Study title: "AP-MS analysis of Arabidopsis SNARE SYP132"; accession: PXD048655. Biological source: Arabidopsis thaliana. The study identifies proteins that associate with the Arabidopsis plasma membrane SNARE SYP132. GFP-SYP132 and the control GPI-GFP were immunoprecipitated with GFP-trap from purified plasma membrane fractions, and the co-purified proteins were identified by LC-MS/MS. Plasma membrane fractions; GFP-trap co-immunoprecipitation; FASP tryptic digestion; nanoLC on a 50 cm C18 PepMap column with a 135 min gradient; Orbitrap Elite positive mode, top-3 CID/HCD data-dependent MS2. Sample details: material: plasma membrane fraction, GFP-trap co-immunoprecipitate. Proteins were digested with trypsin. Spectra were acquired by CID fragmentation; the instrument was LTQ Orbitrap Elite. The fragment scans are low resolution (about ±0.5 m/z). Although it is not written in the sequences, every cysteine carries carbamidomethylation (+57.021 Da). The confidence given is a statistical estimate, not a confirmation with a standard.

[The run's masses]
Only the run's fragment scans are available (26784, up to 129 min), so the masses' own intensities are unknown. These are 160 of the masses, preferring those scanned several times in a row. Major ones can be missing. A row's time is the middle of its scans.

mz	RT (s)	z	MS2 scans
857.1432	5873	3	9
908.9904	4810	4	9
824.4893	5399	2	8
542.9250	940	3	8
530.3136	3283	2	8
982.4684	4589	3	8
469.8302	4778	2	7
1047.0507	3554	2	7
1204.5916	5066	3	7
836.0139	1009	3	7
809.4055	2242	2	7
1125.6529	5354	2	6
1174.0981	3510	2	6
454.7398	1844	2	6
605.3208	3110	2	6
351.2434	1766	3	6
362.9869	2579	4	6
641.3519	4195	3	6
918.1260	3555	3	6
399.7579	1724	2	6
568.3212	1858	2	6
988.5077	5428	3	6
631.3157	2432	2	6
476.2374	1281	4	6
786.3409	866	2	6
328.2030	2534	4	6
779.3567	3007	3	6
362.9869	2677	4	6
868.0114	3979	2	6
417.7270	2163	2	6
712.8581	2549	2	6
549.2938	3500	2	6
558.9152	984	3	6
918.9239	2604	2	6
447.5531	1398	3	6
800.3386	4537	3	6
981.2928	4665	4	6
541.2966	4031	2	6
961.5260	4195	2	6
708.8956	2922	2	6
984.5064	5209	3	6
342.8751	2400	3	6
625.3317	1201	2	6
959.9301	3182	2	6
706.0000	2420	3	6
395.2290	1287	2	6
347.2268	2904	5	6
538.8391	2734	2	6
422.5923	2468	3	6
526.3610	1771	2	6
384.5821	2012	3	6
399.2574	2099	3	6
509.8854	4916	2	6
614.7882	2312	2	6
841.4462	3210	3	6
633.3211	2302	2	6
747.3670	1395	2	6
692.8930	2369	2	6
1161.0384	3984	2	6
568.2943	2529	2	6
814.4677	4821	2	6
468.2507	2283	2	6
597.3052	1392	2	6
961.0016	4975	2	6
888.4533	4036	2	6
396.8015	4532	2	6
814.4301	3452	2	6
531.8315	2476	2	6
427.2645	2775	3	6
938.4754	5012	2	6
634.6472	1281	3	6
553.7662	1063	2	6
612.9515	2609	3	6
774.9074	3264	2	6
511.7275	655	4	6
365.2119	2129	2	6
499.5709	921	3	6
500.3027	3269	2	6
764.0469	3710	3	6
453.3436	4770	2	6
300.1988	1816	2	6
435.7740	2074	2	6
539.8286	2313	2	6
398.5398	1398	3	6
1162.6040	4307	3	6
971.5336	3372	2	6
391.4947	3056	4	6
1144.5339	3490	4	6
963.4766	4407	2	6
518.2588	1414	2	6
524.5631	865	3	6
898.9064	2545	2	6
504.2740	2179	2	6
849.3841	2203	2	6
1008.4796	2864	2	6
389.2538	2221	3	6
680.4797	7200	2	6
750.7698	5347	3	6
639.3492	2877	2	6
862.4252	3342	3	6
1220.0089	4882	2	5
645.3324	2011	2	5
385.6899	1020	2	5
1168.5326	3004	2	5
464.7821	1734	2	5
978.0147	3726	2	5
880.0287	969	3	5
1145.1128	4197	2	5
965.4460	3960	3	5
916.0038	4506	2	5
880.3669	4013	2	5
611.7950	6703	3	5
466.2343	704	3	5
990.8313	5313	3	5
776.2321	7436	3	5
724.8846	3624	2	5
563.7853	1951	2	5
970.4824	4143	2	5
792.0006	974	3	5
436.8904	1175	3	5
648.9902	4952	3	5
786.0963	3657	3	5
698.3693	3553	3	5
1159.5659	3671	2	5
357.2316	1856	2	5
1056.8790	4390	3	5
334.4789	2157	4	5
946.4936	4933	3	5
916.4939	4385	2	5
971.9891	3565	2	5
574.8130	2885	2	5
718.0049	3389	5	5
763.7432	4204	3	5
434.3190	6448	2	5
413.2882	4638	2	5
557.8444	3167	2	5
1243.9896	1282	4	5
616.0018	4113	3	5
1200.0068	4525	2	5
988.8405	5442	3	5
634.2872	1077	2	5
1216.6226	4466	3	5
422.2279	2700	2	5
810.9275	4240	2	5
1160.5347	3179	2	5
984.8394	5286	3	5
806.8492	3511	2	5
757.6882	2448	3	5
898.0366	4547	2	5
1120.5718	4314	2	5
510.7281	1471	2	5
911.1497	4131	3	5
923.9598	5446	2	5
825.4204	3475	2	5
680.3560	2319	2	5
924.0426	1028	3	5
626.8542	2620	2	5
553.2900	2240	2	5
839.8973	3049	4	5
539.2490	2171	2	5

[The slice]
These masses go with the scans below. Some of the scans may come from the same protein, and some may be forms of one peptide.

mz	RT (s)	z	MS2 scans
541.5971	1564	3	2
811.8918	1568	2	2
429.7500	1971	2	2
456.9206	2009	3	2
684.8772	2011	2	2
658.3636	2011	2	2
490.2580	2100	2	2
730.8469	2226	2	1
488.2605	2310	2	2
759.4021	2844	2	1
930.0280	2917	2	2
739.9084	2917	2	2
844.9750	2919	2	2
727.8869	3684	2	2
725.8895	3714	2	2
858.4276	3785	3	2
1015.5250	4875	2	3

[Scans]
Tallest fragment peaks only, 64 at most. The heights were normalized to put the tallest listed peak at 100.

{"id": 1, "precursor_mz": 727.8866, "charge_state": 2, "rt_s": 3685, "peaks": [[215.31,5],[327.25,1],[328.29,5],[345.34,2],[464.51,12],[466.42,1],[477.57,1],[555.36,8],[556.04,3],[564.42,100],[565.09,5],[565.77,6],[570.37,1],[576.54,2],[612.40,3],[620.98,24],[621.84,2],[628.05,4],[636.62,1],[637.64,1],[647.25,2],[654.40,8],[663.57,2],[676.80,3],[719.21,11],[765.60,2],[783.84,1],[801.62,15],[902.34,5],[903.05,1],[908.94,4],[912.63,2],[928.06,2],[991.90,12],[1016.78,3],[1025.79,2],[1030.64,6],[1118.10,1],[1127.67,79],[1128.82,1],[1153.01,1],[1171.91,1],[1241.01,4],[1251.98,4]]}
Suggested sequence: TLLPQTFW(kyn)PYGK - high, 90%
From: Inactive GDSL esterase/lipase-like protein 23 (GLL23, Q8W4H8)
Annotated peaks: b2 = 215.31 | b3 = 328.29 | y4 = 464.51 | y9++ = 564.42 | y10++ = 620.98 | y5 or b6 = 654.40 | parent-H2O++ = 719.21 | y6 or b7 = 801.62 | b8 = 991.90 | y8 = 1030.64 | y9 = 1127.67 | y9 13C = 1128.82 | y10 = 1241.01 | b10 = 1251.98

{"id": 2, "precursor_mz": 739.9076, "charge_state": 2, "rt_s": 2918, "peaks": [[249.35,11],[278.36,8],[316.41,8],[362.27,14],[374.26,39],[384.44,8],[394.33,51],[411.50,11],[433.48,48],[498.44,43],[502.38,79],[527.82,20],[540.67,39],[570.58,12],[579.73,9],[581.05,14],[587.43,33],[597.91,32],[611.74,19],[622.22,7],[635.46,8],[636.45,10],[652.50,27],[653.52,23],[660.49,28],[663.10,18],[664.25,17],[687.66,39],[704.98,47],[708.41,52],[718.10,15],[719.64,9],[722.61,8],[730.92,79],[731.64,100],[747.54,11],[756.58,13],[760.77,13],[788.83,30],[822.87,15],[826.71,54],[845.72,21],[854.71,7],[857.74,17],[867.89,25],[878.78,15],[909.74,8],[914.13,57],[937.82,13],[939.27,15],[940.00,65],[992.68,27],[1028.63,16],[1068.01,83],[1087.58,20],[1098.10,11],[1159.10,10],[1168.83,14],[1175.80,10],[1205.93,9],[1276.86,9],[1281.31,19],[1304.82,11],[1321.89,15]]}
Suggested sequence: PGSGLQLTNISHVR - very high, 99%
From: Chloroplast stem-loop binding protein of 41 kDa a, chloroplastic (CSP41A, Q9LYA9)
Annotated peaks: a5 = 384.44 | y3 = 411.50 | y4 = 498.44 | b6 = 540.67 | y5 = 611.74 | b7-H2O = 635.46 | y12++ = 663.10 | parent-H2O++ = 730.92 | y7 = 826.71 | y8 = 940.00 | y9 = 1068.01 | b12 = 1205.93 | b13 = 1304.82

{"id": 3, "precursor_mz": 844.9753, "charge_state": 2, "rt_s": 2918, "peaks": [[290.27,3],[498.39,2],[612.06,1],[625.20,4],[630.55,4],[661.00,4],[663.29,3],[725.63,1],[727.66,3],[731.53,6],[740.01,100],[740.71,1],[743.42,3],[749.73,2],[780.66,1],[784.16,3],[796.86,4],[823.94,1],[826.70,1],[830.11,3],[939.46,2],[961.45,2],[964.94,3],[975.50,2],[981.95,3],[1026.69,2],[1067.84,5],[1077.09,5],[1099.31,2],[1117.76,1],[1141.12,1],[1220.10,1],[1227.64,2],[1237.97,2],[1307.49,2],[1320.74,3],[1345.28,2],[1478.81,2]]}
Against scan 2, this peptide measures about 210.14 Da heavier. Recurring here: scan 2's y4, y7, y9 and y12++.
Suggested sequence: PIPGSGLQLTNISHVR - very high, 99%
From: Chloroplast stem-loop binding protein of 41 kDa a, chloroplastic (CSP41A, Q9LYA9)
Annotated peaks: b3-H2O = 290.27 | y4 = 498.39 | y12++ = 663.29 | y6 = 725.63 | y14++ = 740.01 | y15++ = 796.86 | y7 = 826.70 | b10 = 964.94 | y9 = 1067.84 | y11 = 1237.97

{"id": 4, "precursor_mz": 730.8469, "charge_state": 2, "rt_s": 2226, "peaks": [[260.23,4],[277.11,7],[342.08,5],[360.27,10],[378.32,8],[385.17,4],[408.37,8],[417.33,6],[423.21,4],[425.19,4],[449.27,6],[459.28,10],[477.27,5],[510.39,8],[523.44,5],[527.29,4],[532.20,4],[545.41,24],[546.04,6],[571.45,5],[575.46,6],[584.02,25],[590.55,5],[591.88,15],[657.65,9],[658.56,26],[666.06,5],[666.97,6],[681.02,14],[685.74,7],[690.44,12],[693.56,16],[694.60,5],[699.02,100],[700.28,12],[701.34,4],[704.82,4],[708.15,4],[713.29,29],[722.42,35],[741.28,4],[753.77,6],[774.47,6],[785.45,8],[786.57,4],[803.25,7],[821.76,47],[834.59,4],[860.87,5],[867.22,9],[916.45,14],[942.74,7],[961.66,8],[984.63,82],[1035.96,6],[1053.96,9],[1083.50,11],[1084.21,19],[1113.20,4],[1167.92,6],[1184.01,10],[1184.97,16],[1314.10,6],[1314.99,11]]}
Suggested sequence: M(ox)ETVYYIHNFK - very high, 99%
From: hypothetical protein (At5g48790, A0A178UIU7)
Annotated peaks: b2 = 277.11 | b3-H2O = 360.27 | b3 = 378.32 | y3 = 408.37 | a4 = 449.27 | b4-H2O = 459.28 | b4 = 477.27 | y4 = 545.41 | y9-H2O++ = 584.02 | y10++ = 657.65 | y5 = 658.56 | b6-H2O = 785.45 | b6-H2O 13C = 786.57 | y6 = 821.76 | b7 = 916.45 | y7 = 984.63 | y8 = 1083.50 | y9 = 1184.97 | b10 = 1314.99

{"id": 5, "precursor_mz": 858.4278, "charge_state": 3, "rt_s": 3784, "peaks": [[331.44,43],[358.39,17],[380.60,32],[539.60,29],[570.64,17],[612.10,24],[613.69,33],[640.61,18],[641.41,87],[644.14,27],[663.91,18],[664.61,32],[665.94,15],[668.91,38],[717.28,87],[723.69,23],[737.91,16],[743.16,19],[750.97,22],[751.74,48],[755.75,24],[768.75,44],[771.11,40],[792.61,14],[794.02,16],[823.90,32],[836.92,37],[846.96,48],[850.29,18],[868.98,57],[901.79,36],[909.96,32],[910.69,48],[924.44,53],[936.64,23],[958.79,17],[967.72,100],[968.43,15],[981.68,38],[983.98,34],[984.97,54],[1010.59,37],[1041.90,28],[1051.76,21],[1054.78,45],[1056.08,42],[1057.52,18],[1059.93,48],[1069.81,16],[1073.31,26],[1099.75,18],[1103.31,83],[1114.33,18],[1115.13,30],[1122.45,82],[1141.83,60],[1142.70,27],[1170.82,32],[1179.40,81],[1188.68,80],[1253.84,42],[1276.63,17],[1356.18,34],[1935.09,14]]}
Suggested sequence: GHDM(ox)LAPFTAGW(kyn)QSADLDPLVIAK - high, 85%
From: Gamma-aminobutyrate transaminase POP2, mitochondrial (POP2, Q94CE5)
Annotated peaks: y3 = 331.44 | y6 = 640.61 | b6 = 641.41 | b12-H2O++ = 644.14 | b13++ = 717.28 | y7 = 755.75 | b17++ = 909.96 | y10 = 1054.78 | b10 = 1057.52 | b21++ = 1122.45 | y11 = 1141.83 | y11 13C = 1142.70

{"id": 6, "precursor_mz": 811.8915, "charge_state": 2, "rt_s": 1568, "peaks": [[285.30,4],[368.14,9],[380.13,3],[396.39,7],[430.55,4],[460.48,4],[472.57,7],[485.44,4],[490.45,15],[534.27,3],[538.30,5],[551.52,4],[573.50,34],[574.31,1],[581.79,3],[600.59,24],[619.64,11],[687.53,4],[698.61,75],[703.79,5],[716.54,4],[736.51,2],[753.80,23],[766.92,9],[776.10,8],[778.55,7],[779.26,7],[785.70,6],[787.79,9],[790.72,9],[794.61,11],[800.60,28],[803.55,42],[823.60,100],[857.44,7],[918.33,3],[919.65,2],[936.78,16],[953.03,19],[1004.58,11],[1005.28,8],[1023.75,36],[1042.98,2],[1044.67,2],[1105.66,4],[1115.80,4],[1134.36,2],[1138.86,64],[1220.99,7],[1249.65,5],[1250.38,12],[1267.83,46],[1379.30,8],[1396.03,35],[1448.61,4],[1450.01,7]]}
Suggested sequence: VQKEDSIGFESGGNR - very high, 99%
From: 4-alpha-glucanotransferase DPE2 (DPE2, Q8RXD9)
Annotated peaks: y5-H2O = 472.57 | b4 = 485.44 | y5 = 490.45 | b5 = 600.59 | y6 = 619.64 | b6 = 687.53 | y13++ = 698.61 | y14-H2O++ = 753.80 | b7 = 800.60 | y8 = 823.60 | y9-NH3 = 919.65 | y9 = 936.78 | b9 = 1004.58 | y10 = 1023.75 | b10-H2O = 1115.80 | y11 = 1138.86 | b11 = 1220.99 | y12 = 1267.83 | y13 = 1396.03

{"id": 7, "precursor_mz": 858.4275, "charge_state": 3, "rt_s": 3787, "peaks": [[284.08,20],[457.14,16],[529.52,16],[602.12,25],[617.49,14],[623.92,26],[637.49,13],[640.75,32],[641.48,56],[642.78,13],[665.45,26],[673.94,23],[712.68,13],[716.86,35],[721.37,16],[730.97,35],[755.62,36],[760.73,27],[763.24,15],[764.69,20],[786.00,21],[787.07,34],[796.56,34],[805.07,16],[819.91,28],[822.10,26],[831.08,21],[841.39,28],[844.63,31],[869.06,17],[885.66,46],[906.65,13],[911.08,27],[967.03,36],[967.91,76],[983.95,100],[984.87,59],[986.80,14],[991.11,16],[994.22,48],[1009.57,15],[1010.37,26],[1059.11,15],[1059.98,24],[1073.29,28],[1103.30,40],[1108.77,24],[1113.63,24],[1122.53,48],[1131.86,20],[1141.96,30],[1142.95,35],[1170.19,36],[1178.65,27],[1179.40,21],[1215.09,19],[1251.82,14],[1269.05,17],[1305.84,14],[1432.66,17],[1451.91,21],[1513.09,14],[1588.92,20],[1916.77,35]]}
Suggested sequence: GHDM(ox)LAPFTAGW(kyn)QSADLDPLVIAK - very low, 35%
From: Gamma-aminobutyrate transaminase POP2, mitochondrial (POP2, Q94CE5), if the peptide is right
Annotated peaks: b10++ = 529.52 | y6 = 640.75 | b6 = 641.48 | b13++ = 716.86 | y7 = 755.62 | b14++ = 760.73 | b15-H2O++ = 787.07 | b16-H2O++ or y16++ = 844.63 | b8 = 885.66 | b18++ = 967.91 | y9 = 983.95 | y9 13C = 984.87 | b9 = 986.80 | y11 = 1141.96 | b22++ = 1178.65 | b13 = 1432.66

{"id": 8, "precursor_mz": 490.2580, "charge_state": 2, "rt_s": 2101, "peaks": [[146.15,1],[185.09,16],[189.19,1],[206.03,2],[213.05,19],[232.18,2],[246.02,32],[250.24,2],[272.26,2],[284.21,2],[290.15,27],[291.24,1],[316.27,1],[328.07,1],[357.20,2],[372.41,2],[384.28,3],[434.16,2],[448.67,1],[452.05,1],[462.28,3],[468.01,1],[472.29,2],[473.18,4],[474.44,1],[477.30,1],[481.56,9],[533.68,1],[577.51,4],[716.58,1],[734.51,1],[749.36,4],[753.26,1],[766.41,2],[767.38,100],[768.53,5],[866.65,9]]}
Suggested sequence: IVW(kyn)DSEVK - high, 90%
From: ATP synthase epsilon chain, chloroplastic (atpE, P09468)
Annotated peaks: a2 = 185.09 | b2 = 213.05 | y2 = 246.02 | y6++ = 384.28 | y4 = 462.28 | parent-H2O++ = 481.56 | y6-H2O = 749.36 | y6 = 767.38 | y6 13C = 768.53 | y7 = 866.65

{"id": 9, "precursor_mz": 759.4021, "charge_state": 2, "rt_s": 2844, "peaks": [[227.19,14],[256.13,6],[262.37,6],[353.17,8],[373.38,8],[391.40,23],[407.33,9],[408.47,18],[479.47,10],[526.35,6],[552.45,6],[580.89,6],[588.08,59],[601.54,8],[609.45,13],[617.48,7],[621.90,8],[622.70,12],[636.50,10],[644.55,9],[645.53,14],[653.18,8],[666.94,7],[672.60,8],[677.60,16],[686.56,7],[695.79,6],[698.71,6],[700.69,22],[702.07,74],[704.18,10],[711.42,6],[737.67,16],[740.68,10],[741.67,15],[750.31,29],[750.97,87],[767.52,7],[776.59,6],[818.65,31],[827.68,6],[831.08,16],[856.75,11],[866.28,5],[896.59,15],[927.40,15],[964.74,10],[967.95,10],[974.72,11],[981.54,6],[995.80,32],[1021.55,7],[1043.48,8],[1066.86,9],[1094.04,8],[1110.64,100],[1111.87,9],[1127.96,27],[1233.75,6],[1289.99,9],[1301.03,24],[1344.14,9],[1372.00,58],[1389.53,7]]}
Suggested sequence: DLDTVRPVVDW(kyn)AK - high, 90%
From: Chloroplast stem-loop binding protein of 41 kDa a, chloroplastic (CSP41A, Q9LYA9)
Annotated peaks: y3-NH3 = 391.40 | y3 = 408.47 | b5-H2O = 526.35 | y10++ = 588.08 | y5 = 622.70 | y11++ = 645.53 | a6 = 672.60 | b12++ = 686.56 | b6 = 700.69 | y12++ = 702.07 | y7 = 818.65 | b8 = 896.59 | y8 = 974.72 | b9 = 995.80 | b10 = 1110.64 | y11 = 1289.99 | b11 = 1301.03 | b12 = 1372.00

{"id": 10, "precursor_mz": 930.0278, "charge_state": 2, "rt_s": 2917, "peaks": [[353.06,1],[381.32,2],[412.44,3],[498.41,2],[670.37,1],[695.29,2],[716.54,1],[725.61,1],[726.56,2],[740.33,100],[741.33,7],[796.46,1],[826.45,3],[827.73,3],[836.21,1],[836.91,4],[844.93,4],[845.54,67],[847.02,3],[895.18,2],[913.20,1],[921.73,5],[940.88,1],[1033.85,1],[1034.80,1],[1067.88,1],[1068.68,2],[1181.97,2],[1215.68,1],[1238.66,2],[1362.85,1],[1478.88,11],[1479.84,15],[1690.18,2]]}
Against scan 3, this peptide measures about 170.11 Da heavier. The peaks in common include that scan's y4, y7 and y14++.
Suggested sequence: AVPIPGSGLQLTNISHVR - high, 90%
From: Chloroplast stem-loop binding protein of 41 kDa a, chloroplastic (CSP41A, Q9LYA9)
Annotated peaks: b4 = 381.32 | y4 = 498.41 | y14++ = 740.33 | y7 = 826.45 | y16++ = 844.93 | y14 = 1478.88

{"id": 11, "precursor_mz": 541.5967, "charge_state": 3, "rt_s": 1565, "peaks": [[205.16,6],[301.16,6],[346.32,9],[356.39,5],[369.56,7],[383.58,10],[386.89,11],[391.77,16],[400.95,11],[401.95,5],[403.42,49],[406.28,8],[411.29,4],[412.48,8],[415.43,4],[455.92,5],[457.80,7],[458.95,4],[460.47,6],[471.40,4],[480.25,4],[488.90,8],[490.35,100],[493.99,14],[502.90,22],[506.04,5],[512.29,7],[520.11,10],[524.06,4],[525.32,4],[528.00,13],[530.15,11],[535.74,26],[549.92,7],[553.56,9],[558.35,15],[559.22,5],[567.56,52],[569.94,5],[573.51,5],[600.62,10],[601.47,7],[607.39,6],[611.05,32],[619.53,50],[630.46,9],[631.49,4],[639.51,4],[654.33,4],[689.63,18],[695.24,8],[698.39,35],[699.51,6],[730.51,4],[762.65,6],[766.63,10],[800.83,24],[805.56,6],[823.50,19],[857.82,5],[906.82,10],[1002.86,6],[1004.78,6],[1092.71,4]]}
Same neutral mass as scan 6, at another charge and at about the same time. Shared peaks include scan 6's b5, b7, b9, y5, y6, y8 and y13++.
Suggested sequence: VQKEDSIGFESGGNR - very high, 99%
From: 4-alpha-glucanotransferase DPE2 (DPE2, Q8RXD9)
Annotated peaks: y3 = 346.32 | b3 = 356.39 | b7++ = 400.95 | y4 = 403.42 | y8++ = 412.48 | y5 = 490.35 | b9-H2O++ = 493.99 | b9++ or y14-H2O+++ = 502.90 | b10++ = 567.56 | y11++ = 569.94 | b5 = 600.62 | b11++ = 611.05 | y6 = 619.53 | b12-H2O++ = 630.46 | b12++ = 639.51 | y13-H2O++ = 689.63 | y13++ = 698.39 | y14++ = 762.65 | y7 = 766.63 | b7 = 800.83 | y8 = 823.50 | b8 = 857.82 | b9 = 1004.78

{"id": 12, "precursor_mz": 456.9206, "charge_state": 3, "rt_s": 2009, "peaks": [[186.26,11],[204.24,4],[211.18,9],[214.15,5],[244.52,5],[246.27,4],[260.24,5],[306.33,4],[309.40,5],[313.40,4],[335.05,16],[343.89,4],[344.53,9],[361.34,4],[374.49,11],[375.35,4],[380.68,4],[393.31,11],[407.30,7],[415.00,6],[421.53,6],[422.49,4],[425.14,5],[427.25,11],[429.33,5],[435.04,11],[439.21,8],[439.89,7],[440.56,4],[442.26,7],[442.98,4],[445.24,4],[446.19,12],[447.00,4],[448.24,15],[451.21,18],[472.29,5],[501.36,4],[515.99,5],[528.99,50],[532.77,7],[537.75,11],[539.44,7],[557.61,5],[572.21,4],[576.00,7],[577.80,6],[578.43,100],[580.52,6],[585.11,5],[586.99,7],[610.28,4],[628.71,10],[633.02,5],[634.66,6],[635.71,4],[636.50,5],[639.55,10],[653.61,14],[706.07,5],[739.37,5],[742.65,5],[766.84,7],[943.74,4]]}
Suggested sequence: NVVLIKDPEDAR - high, 95%
From: 4-alpha-glucanotransferase DPE2 (DPE2, Q8RXD9)
Annotated peaks: a2 = 186.26 | b2 = 214.15 | parent-H2O+++ = 451.21 | y9++ = 528.99 | b5 = 539.44 | y10++ = 578.43

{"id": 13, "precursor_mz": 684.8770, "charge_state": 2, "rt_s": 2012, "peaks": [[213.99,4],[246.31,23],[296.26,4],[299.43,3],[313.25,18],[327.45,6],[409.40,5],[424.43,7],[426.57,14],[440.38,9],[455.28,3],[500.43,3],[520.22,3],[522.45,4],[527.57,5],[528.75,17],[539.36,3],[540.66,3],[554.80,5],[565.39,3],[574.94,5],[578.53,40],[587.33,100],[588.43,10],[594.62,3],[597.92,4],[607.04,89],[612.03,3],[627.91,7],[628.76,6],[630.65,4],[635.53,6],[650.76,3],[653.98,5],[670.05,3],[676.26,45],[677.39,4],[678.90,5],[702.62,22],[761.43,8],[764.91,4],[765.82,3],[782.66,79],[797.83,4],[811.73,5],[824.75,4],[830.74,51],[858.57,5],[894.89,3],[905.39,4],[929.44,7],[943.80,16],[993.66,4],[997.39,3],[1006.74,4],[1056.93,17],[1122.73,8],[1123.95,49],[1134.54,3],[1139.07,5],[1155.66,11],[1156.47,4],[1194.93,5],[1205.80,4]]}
Suggested sequence: NVVLIKDPEDAR - very high, 99%
From: 4-alpha-glucanotransferase DPE2 (DPE2, Q8RXD9)
Annotated peaks: y2 = 246.31 | b3 = 313.25 | b4-NH3 = 409.40 | b4 = 426.57 | b5-NH3 = 522.45 | y10++ = 578.53 | y5 = 587.33 | y5 13C = 588.43 | b6-NH3 = 650.76 | parent-H2O++ = 676.26 | y6 = 702.62 | b7 = 782.66 | y7 = 830.74 | y8 = 943.80 | y9 = 1056.93 | b10 = 1123.95 | y10 = 1155.66 | y10 13C = 1156.47 | b11 = 1194.93

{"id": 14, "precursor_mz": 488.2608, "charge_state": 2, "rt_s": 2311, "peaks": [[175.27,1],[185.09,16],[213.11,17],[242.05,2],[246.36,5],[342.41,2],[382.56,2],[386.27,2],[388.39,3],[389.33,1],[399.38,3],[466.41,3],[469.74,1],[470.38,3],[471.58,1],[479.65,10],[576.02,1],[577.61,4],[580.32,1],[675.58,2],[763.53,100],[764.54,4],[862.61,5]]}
Relative to scan 8, the neutral mass is about 3.99 Da lighter. Recurring here: scan 8's b2 and y2. Moved by the same mass, divided by the ion's charge: that scan's y6 to 763.53, y6++ to 382.56, y7 to 862.61.
Suggested sequence: IVWDSEVK - high, 95%
From: ATP synthase epsilon chain, chloroplastic (atpE, P09468)
Annotated peaks: b2 = 213.11 | y2 = 246.36 | y6++ = 382.56 | b3 = 399.38 | parent-H2O++ = 479.65 | y5 = 577.61 | y6 = 763.53 | y6 13C = 764.54 | y7 = 862.61

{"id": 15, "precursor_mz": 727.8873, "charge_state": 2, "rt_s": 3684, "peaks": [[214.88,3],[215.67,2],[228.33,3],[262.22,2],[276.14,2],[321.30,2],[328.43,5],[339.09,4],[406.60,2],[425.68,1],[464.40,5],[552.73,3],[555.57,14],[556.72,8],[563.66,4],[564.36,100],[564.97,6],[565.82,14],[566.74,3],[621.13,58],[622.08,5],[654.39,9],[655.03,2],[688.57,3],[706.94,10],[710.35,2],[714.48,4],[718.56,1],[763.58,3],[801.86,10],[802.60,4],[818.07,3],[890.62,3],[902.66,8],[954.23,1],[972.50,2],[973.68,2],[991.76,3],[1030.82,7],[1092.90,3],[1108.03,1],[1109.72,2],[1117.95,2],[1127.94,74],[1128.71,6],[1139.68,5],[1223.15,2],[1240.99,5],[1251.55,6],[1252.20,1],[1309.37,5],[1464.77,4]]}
Same precursor as scan 1 and at about the same time. Shared peaks include scan 1's b3, b8, y4, y8, y9, y9++, y10 and y10++.
Suggested sequence: TLLPQTFW(kyn)PYGK - high, 90%
From: Inactive GDSL esterase/lipase-like protein 23 (GLL23, Q8W4H8)
Annotated peaks: b3 = 328.43 | y4 = 464.40 | y9-H2O++ = 555.57 | y9++ = 564.36 | y10++ = 621.13 | y5 or b6 = 654.39 | b7 or y6 = 801.86 | y7 = 902.66 | b8 = 991.76 | y8 = 1030.82 | y9-H2O = 1109.72 | y9 = 1127.94 | y10 = 1240.99

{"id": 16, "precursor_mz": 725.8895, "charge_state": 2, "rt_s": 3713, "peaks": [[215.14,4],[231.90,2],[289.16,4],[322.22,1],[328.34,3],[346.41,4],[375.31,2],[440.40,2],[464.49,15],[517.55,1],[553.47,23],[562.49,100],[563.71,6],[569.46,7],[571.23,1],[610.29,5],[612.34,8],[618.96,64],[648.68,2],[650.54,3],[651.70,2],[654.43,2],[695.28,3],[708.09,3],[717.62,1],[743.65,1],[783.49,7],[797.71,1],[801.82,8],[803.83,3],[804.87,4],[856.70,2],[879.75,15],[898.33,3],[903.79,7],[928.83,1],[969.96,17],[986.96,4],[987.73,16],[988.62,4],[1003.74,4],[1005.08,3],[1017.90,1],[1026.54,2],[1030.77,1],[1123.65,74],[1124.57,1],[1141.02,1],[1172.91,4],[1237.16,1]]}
Compared with scan 1, the neutral mass is about 3.99 Da lighter. Recurring here: scan 1's b2, b3 and y4. Moved by the same mass, divided by the ion's charge: scan 1's b8 to 987.73, y9 to 1123.65, y9++ to 562.49, y10++ to 618.96.
Suggested sequence: TLLPQTFWPYGK - very high, 99%
From: Inactive GDSL esterase/lipase-like protein 23 (GLL23, Q8W4H8)
Annotated peaks: b2 = 215.14 | b3 = 328.34 | y4 = 464.49 | b5 = 553.47 | y9++ = 562.49 | y10++ = 618.96 | y5 = 650.54 | y5 13C = 651.70 | b6 = 654.43 | b7-H2O = 783.49 | b7 = 801.82 | b8 = 987.73 | b8 13C = 988.62 | y9 = 1123.65 | y9 13C = 1124.57

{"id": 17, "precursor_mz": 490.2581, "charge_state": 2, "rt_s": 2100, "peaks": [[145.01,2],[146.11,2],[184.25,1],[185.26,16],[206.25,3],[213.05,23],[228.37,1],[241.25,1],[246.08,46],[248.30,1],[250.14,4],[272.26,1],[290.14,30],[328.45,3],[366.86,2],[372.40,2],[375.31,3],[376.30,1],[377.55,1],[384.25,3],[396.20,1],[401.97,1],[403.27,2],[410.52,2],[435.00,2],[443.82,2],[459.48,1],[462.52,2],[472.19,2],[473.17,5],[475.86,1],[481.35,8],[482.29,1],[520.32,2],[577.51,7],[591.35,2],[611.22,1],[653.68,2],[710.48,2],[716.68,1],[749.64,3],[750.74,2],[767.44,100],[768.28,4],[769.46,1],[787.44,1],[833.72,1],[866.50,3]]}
The same precursor as scan 8 and at about the same time. Recurring here: scan 8's b2, y2, y4, y6, y6++ and y7.
Suggested sequence: IVW(kyn)DSEVK - high, 90%
From: ATP synthase epsilon chain, chloroplastic (atpE, P09468)
Annotated peaks: a2 = 185.26 | b2 = 213.05 | y2 = 246.08 | y6++ = 384.25 | y4 = 462.52 | parent-H2O++ = 481.35 | y6 = 767.44 | y6 13C = 768.28 | y7 = 866.50

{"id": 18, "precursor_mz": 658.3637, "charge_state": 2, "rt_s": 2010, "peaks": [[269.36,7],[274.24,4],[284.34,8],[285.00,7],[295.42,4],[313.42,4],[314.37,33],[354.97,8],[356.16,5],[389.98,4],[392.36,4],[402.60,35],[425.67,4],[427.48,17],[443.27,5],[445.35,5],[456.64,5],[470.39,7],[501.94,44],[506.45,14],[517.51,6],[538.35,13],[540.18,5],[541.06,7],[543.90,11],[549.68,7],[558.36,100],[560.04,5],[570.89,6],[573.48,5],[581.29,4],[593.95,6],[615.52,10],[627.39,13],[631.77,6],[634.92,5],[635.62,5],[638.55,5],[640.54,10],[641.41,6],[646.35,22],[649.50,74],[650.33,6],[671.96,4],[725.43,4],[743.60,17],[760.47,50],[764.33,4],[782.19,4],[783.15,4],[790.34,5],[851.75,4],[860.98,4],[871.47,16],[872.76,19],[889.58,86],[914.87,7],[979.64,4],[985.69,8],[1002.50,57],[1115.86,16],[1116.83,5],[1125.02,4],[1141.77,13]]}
Suggested sequence: SLLLENEDKVR - very high, 99%
From: 4-alpha-glucanotransferase DPE2 (DPE2, Q8RXD9)
Annotated peaks: y2 = 274.24 | b3 = 314.37 | y3 = 402.60 | b4 = 427.48 | y7++ = 445.35 | y8++ = 501.94 | y4 = 517.51 | b5-H2O = 538.35 | y9++ = 558.36 | y5 = 646.35 | parent-H2O++ = 649.50 | y6-NH3 = 743.60 | y6 = 760.47 | y7-H2O = 871.47 | y7 = 889.58 | y8-NH3 = 985.69 | y8 = 1002.50 | y9 = 1115.86 | y9 13C = 1116.83 | b10 = 1141.77

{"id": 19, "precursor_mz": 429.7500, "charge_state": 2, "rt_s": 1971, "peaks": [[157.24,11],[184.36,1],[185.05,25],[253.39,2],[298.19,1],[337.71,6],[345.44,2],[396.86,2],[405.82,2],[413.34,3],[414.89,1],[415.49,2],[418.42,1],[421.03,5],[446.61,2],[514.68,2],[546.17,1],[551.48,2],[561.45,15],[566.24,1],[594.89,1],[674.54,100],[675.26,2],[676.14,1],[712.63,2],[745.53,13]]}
Suggested sequence: IAIDEAVK - high, 85%
Annotated peaks: a2 = 157.24 | b2 = 185.05 | y6++ = 337.71 | b4 = 413.34 | parent-H2O++ = 421.03 | y5 = 561.45 | y6 = 674.54 | y7 = 745.53

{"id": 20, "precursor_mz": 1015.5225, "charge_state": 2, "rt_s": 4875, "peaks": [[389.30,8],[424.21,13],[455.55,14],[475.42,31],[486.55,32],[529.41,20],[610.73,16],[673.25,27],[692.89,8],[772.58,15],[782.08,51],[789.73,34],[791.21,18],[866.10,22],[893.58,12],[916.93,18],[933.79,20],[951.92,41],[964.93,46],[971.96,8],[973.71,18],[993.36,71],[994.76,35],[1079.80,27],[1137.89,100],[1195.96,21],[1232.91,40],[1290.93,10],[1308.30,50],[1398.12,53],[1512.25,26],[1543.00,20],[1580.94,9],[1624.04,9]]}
Suggested sequence: KYDILFIADEVICAFGR - high, 90%
From: Gamma-aminobutyrate transaminase POP2, mitochondrial (POP2, Q94CE5)
Annotated peaks: b3-H2O = 389.30 | y5 = 610.73 | b13++ = 791.21 | b7 = 893.58 | y8-H2O = 933.79 | y8 = 951.92 | b8 = 964.93 | b9 = 1079.80 | y10 = 1137.89 | b11-NH3 = 1290.93 | y12 = 1398.12 | b13 = 1580.94 | y14 = 1624.04

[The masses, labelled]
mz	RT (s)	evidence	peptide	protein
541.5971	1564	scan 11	VQKEDSIGFESGGNR	DPE2
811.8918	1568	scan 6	VQKEDSIGFESGGNR	DPE2
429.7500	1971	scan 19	IAIDEAVK	-
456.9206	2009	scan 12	NVVLIKDPEDAR	DPE2
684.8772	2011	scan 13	NVVLIKDPEDAR	DPE2
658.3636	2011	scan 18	SLLLENEDKVR	DPE2
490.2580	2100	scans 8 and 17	IVW(kyn)DSEVK	atpE
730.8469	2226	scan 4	M(ox)ETVYYIHNFK	hypothetical protein (A0A178UIU7)
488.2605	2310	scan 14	IVWDSEVK	atpE
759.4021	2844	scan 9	DLDTVRPVVDW(kyn)AK	CSP41A
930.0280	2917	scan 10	AVPIPGSGLQLTNISHVR	CSP41A
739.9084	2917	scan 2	PGSGLQLTNISHVR	CSP41A
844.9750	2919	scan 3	PIPGSGLQLTNISHVR	CSP41A
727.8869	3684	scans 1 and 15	TLLPQTFW(kyn)PYGK	GLL23
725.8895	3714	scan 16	TLLPQTFWPYGK	GLL23
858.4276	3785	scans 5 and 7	GHDM(ox)LAPFTAGW(kyn)QSADLDPLVIAK	POP2
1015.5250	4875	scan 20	KYDILFIADEVICAFGR	POP2

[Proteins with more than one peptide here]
- Scans 2, 3, 9 and 10: 4 peptides of Chloroplast stem-loop binding protein of 41 kDa a, chloroplastic (CSP41A, Q9LYA9). These scans cover residues 168-180 and 260-277 of its 406 residues.
- Scans 5 and 20: 2 peptides of Gamma-aminobutyrate transaminase POP2, mitochondrial (POP2, Q94CE5). These scans cover residues 52-75 and 290-306 of its 504 residues. Scan 7 may belong here too.
- Scans 6, 11, 12, 13 and 18: 3 peptides of 4-alpha-glucanotransferase DPE2 (DPE2, Q8RXD9). These scans cover residues 228-242, 665-675 and 684-695 of its 955 residues.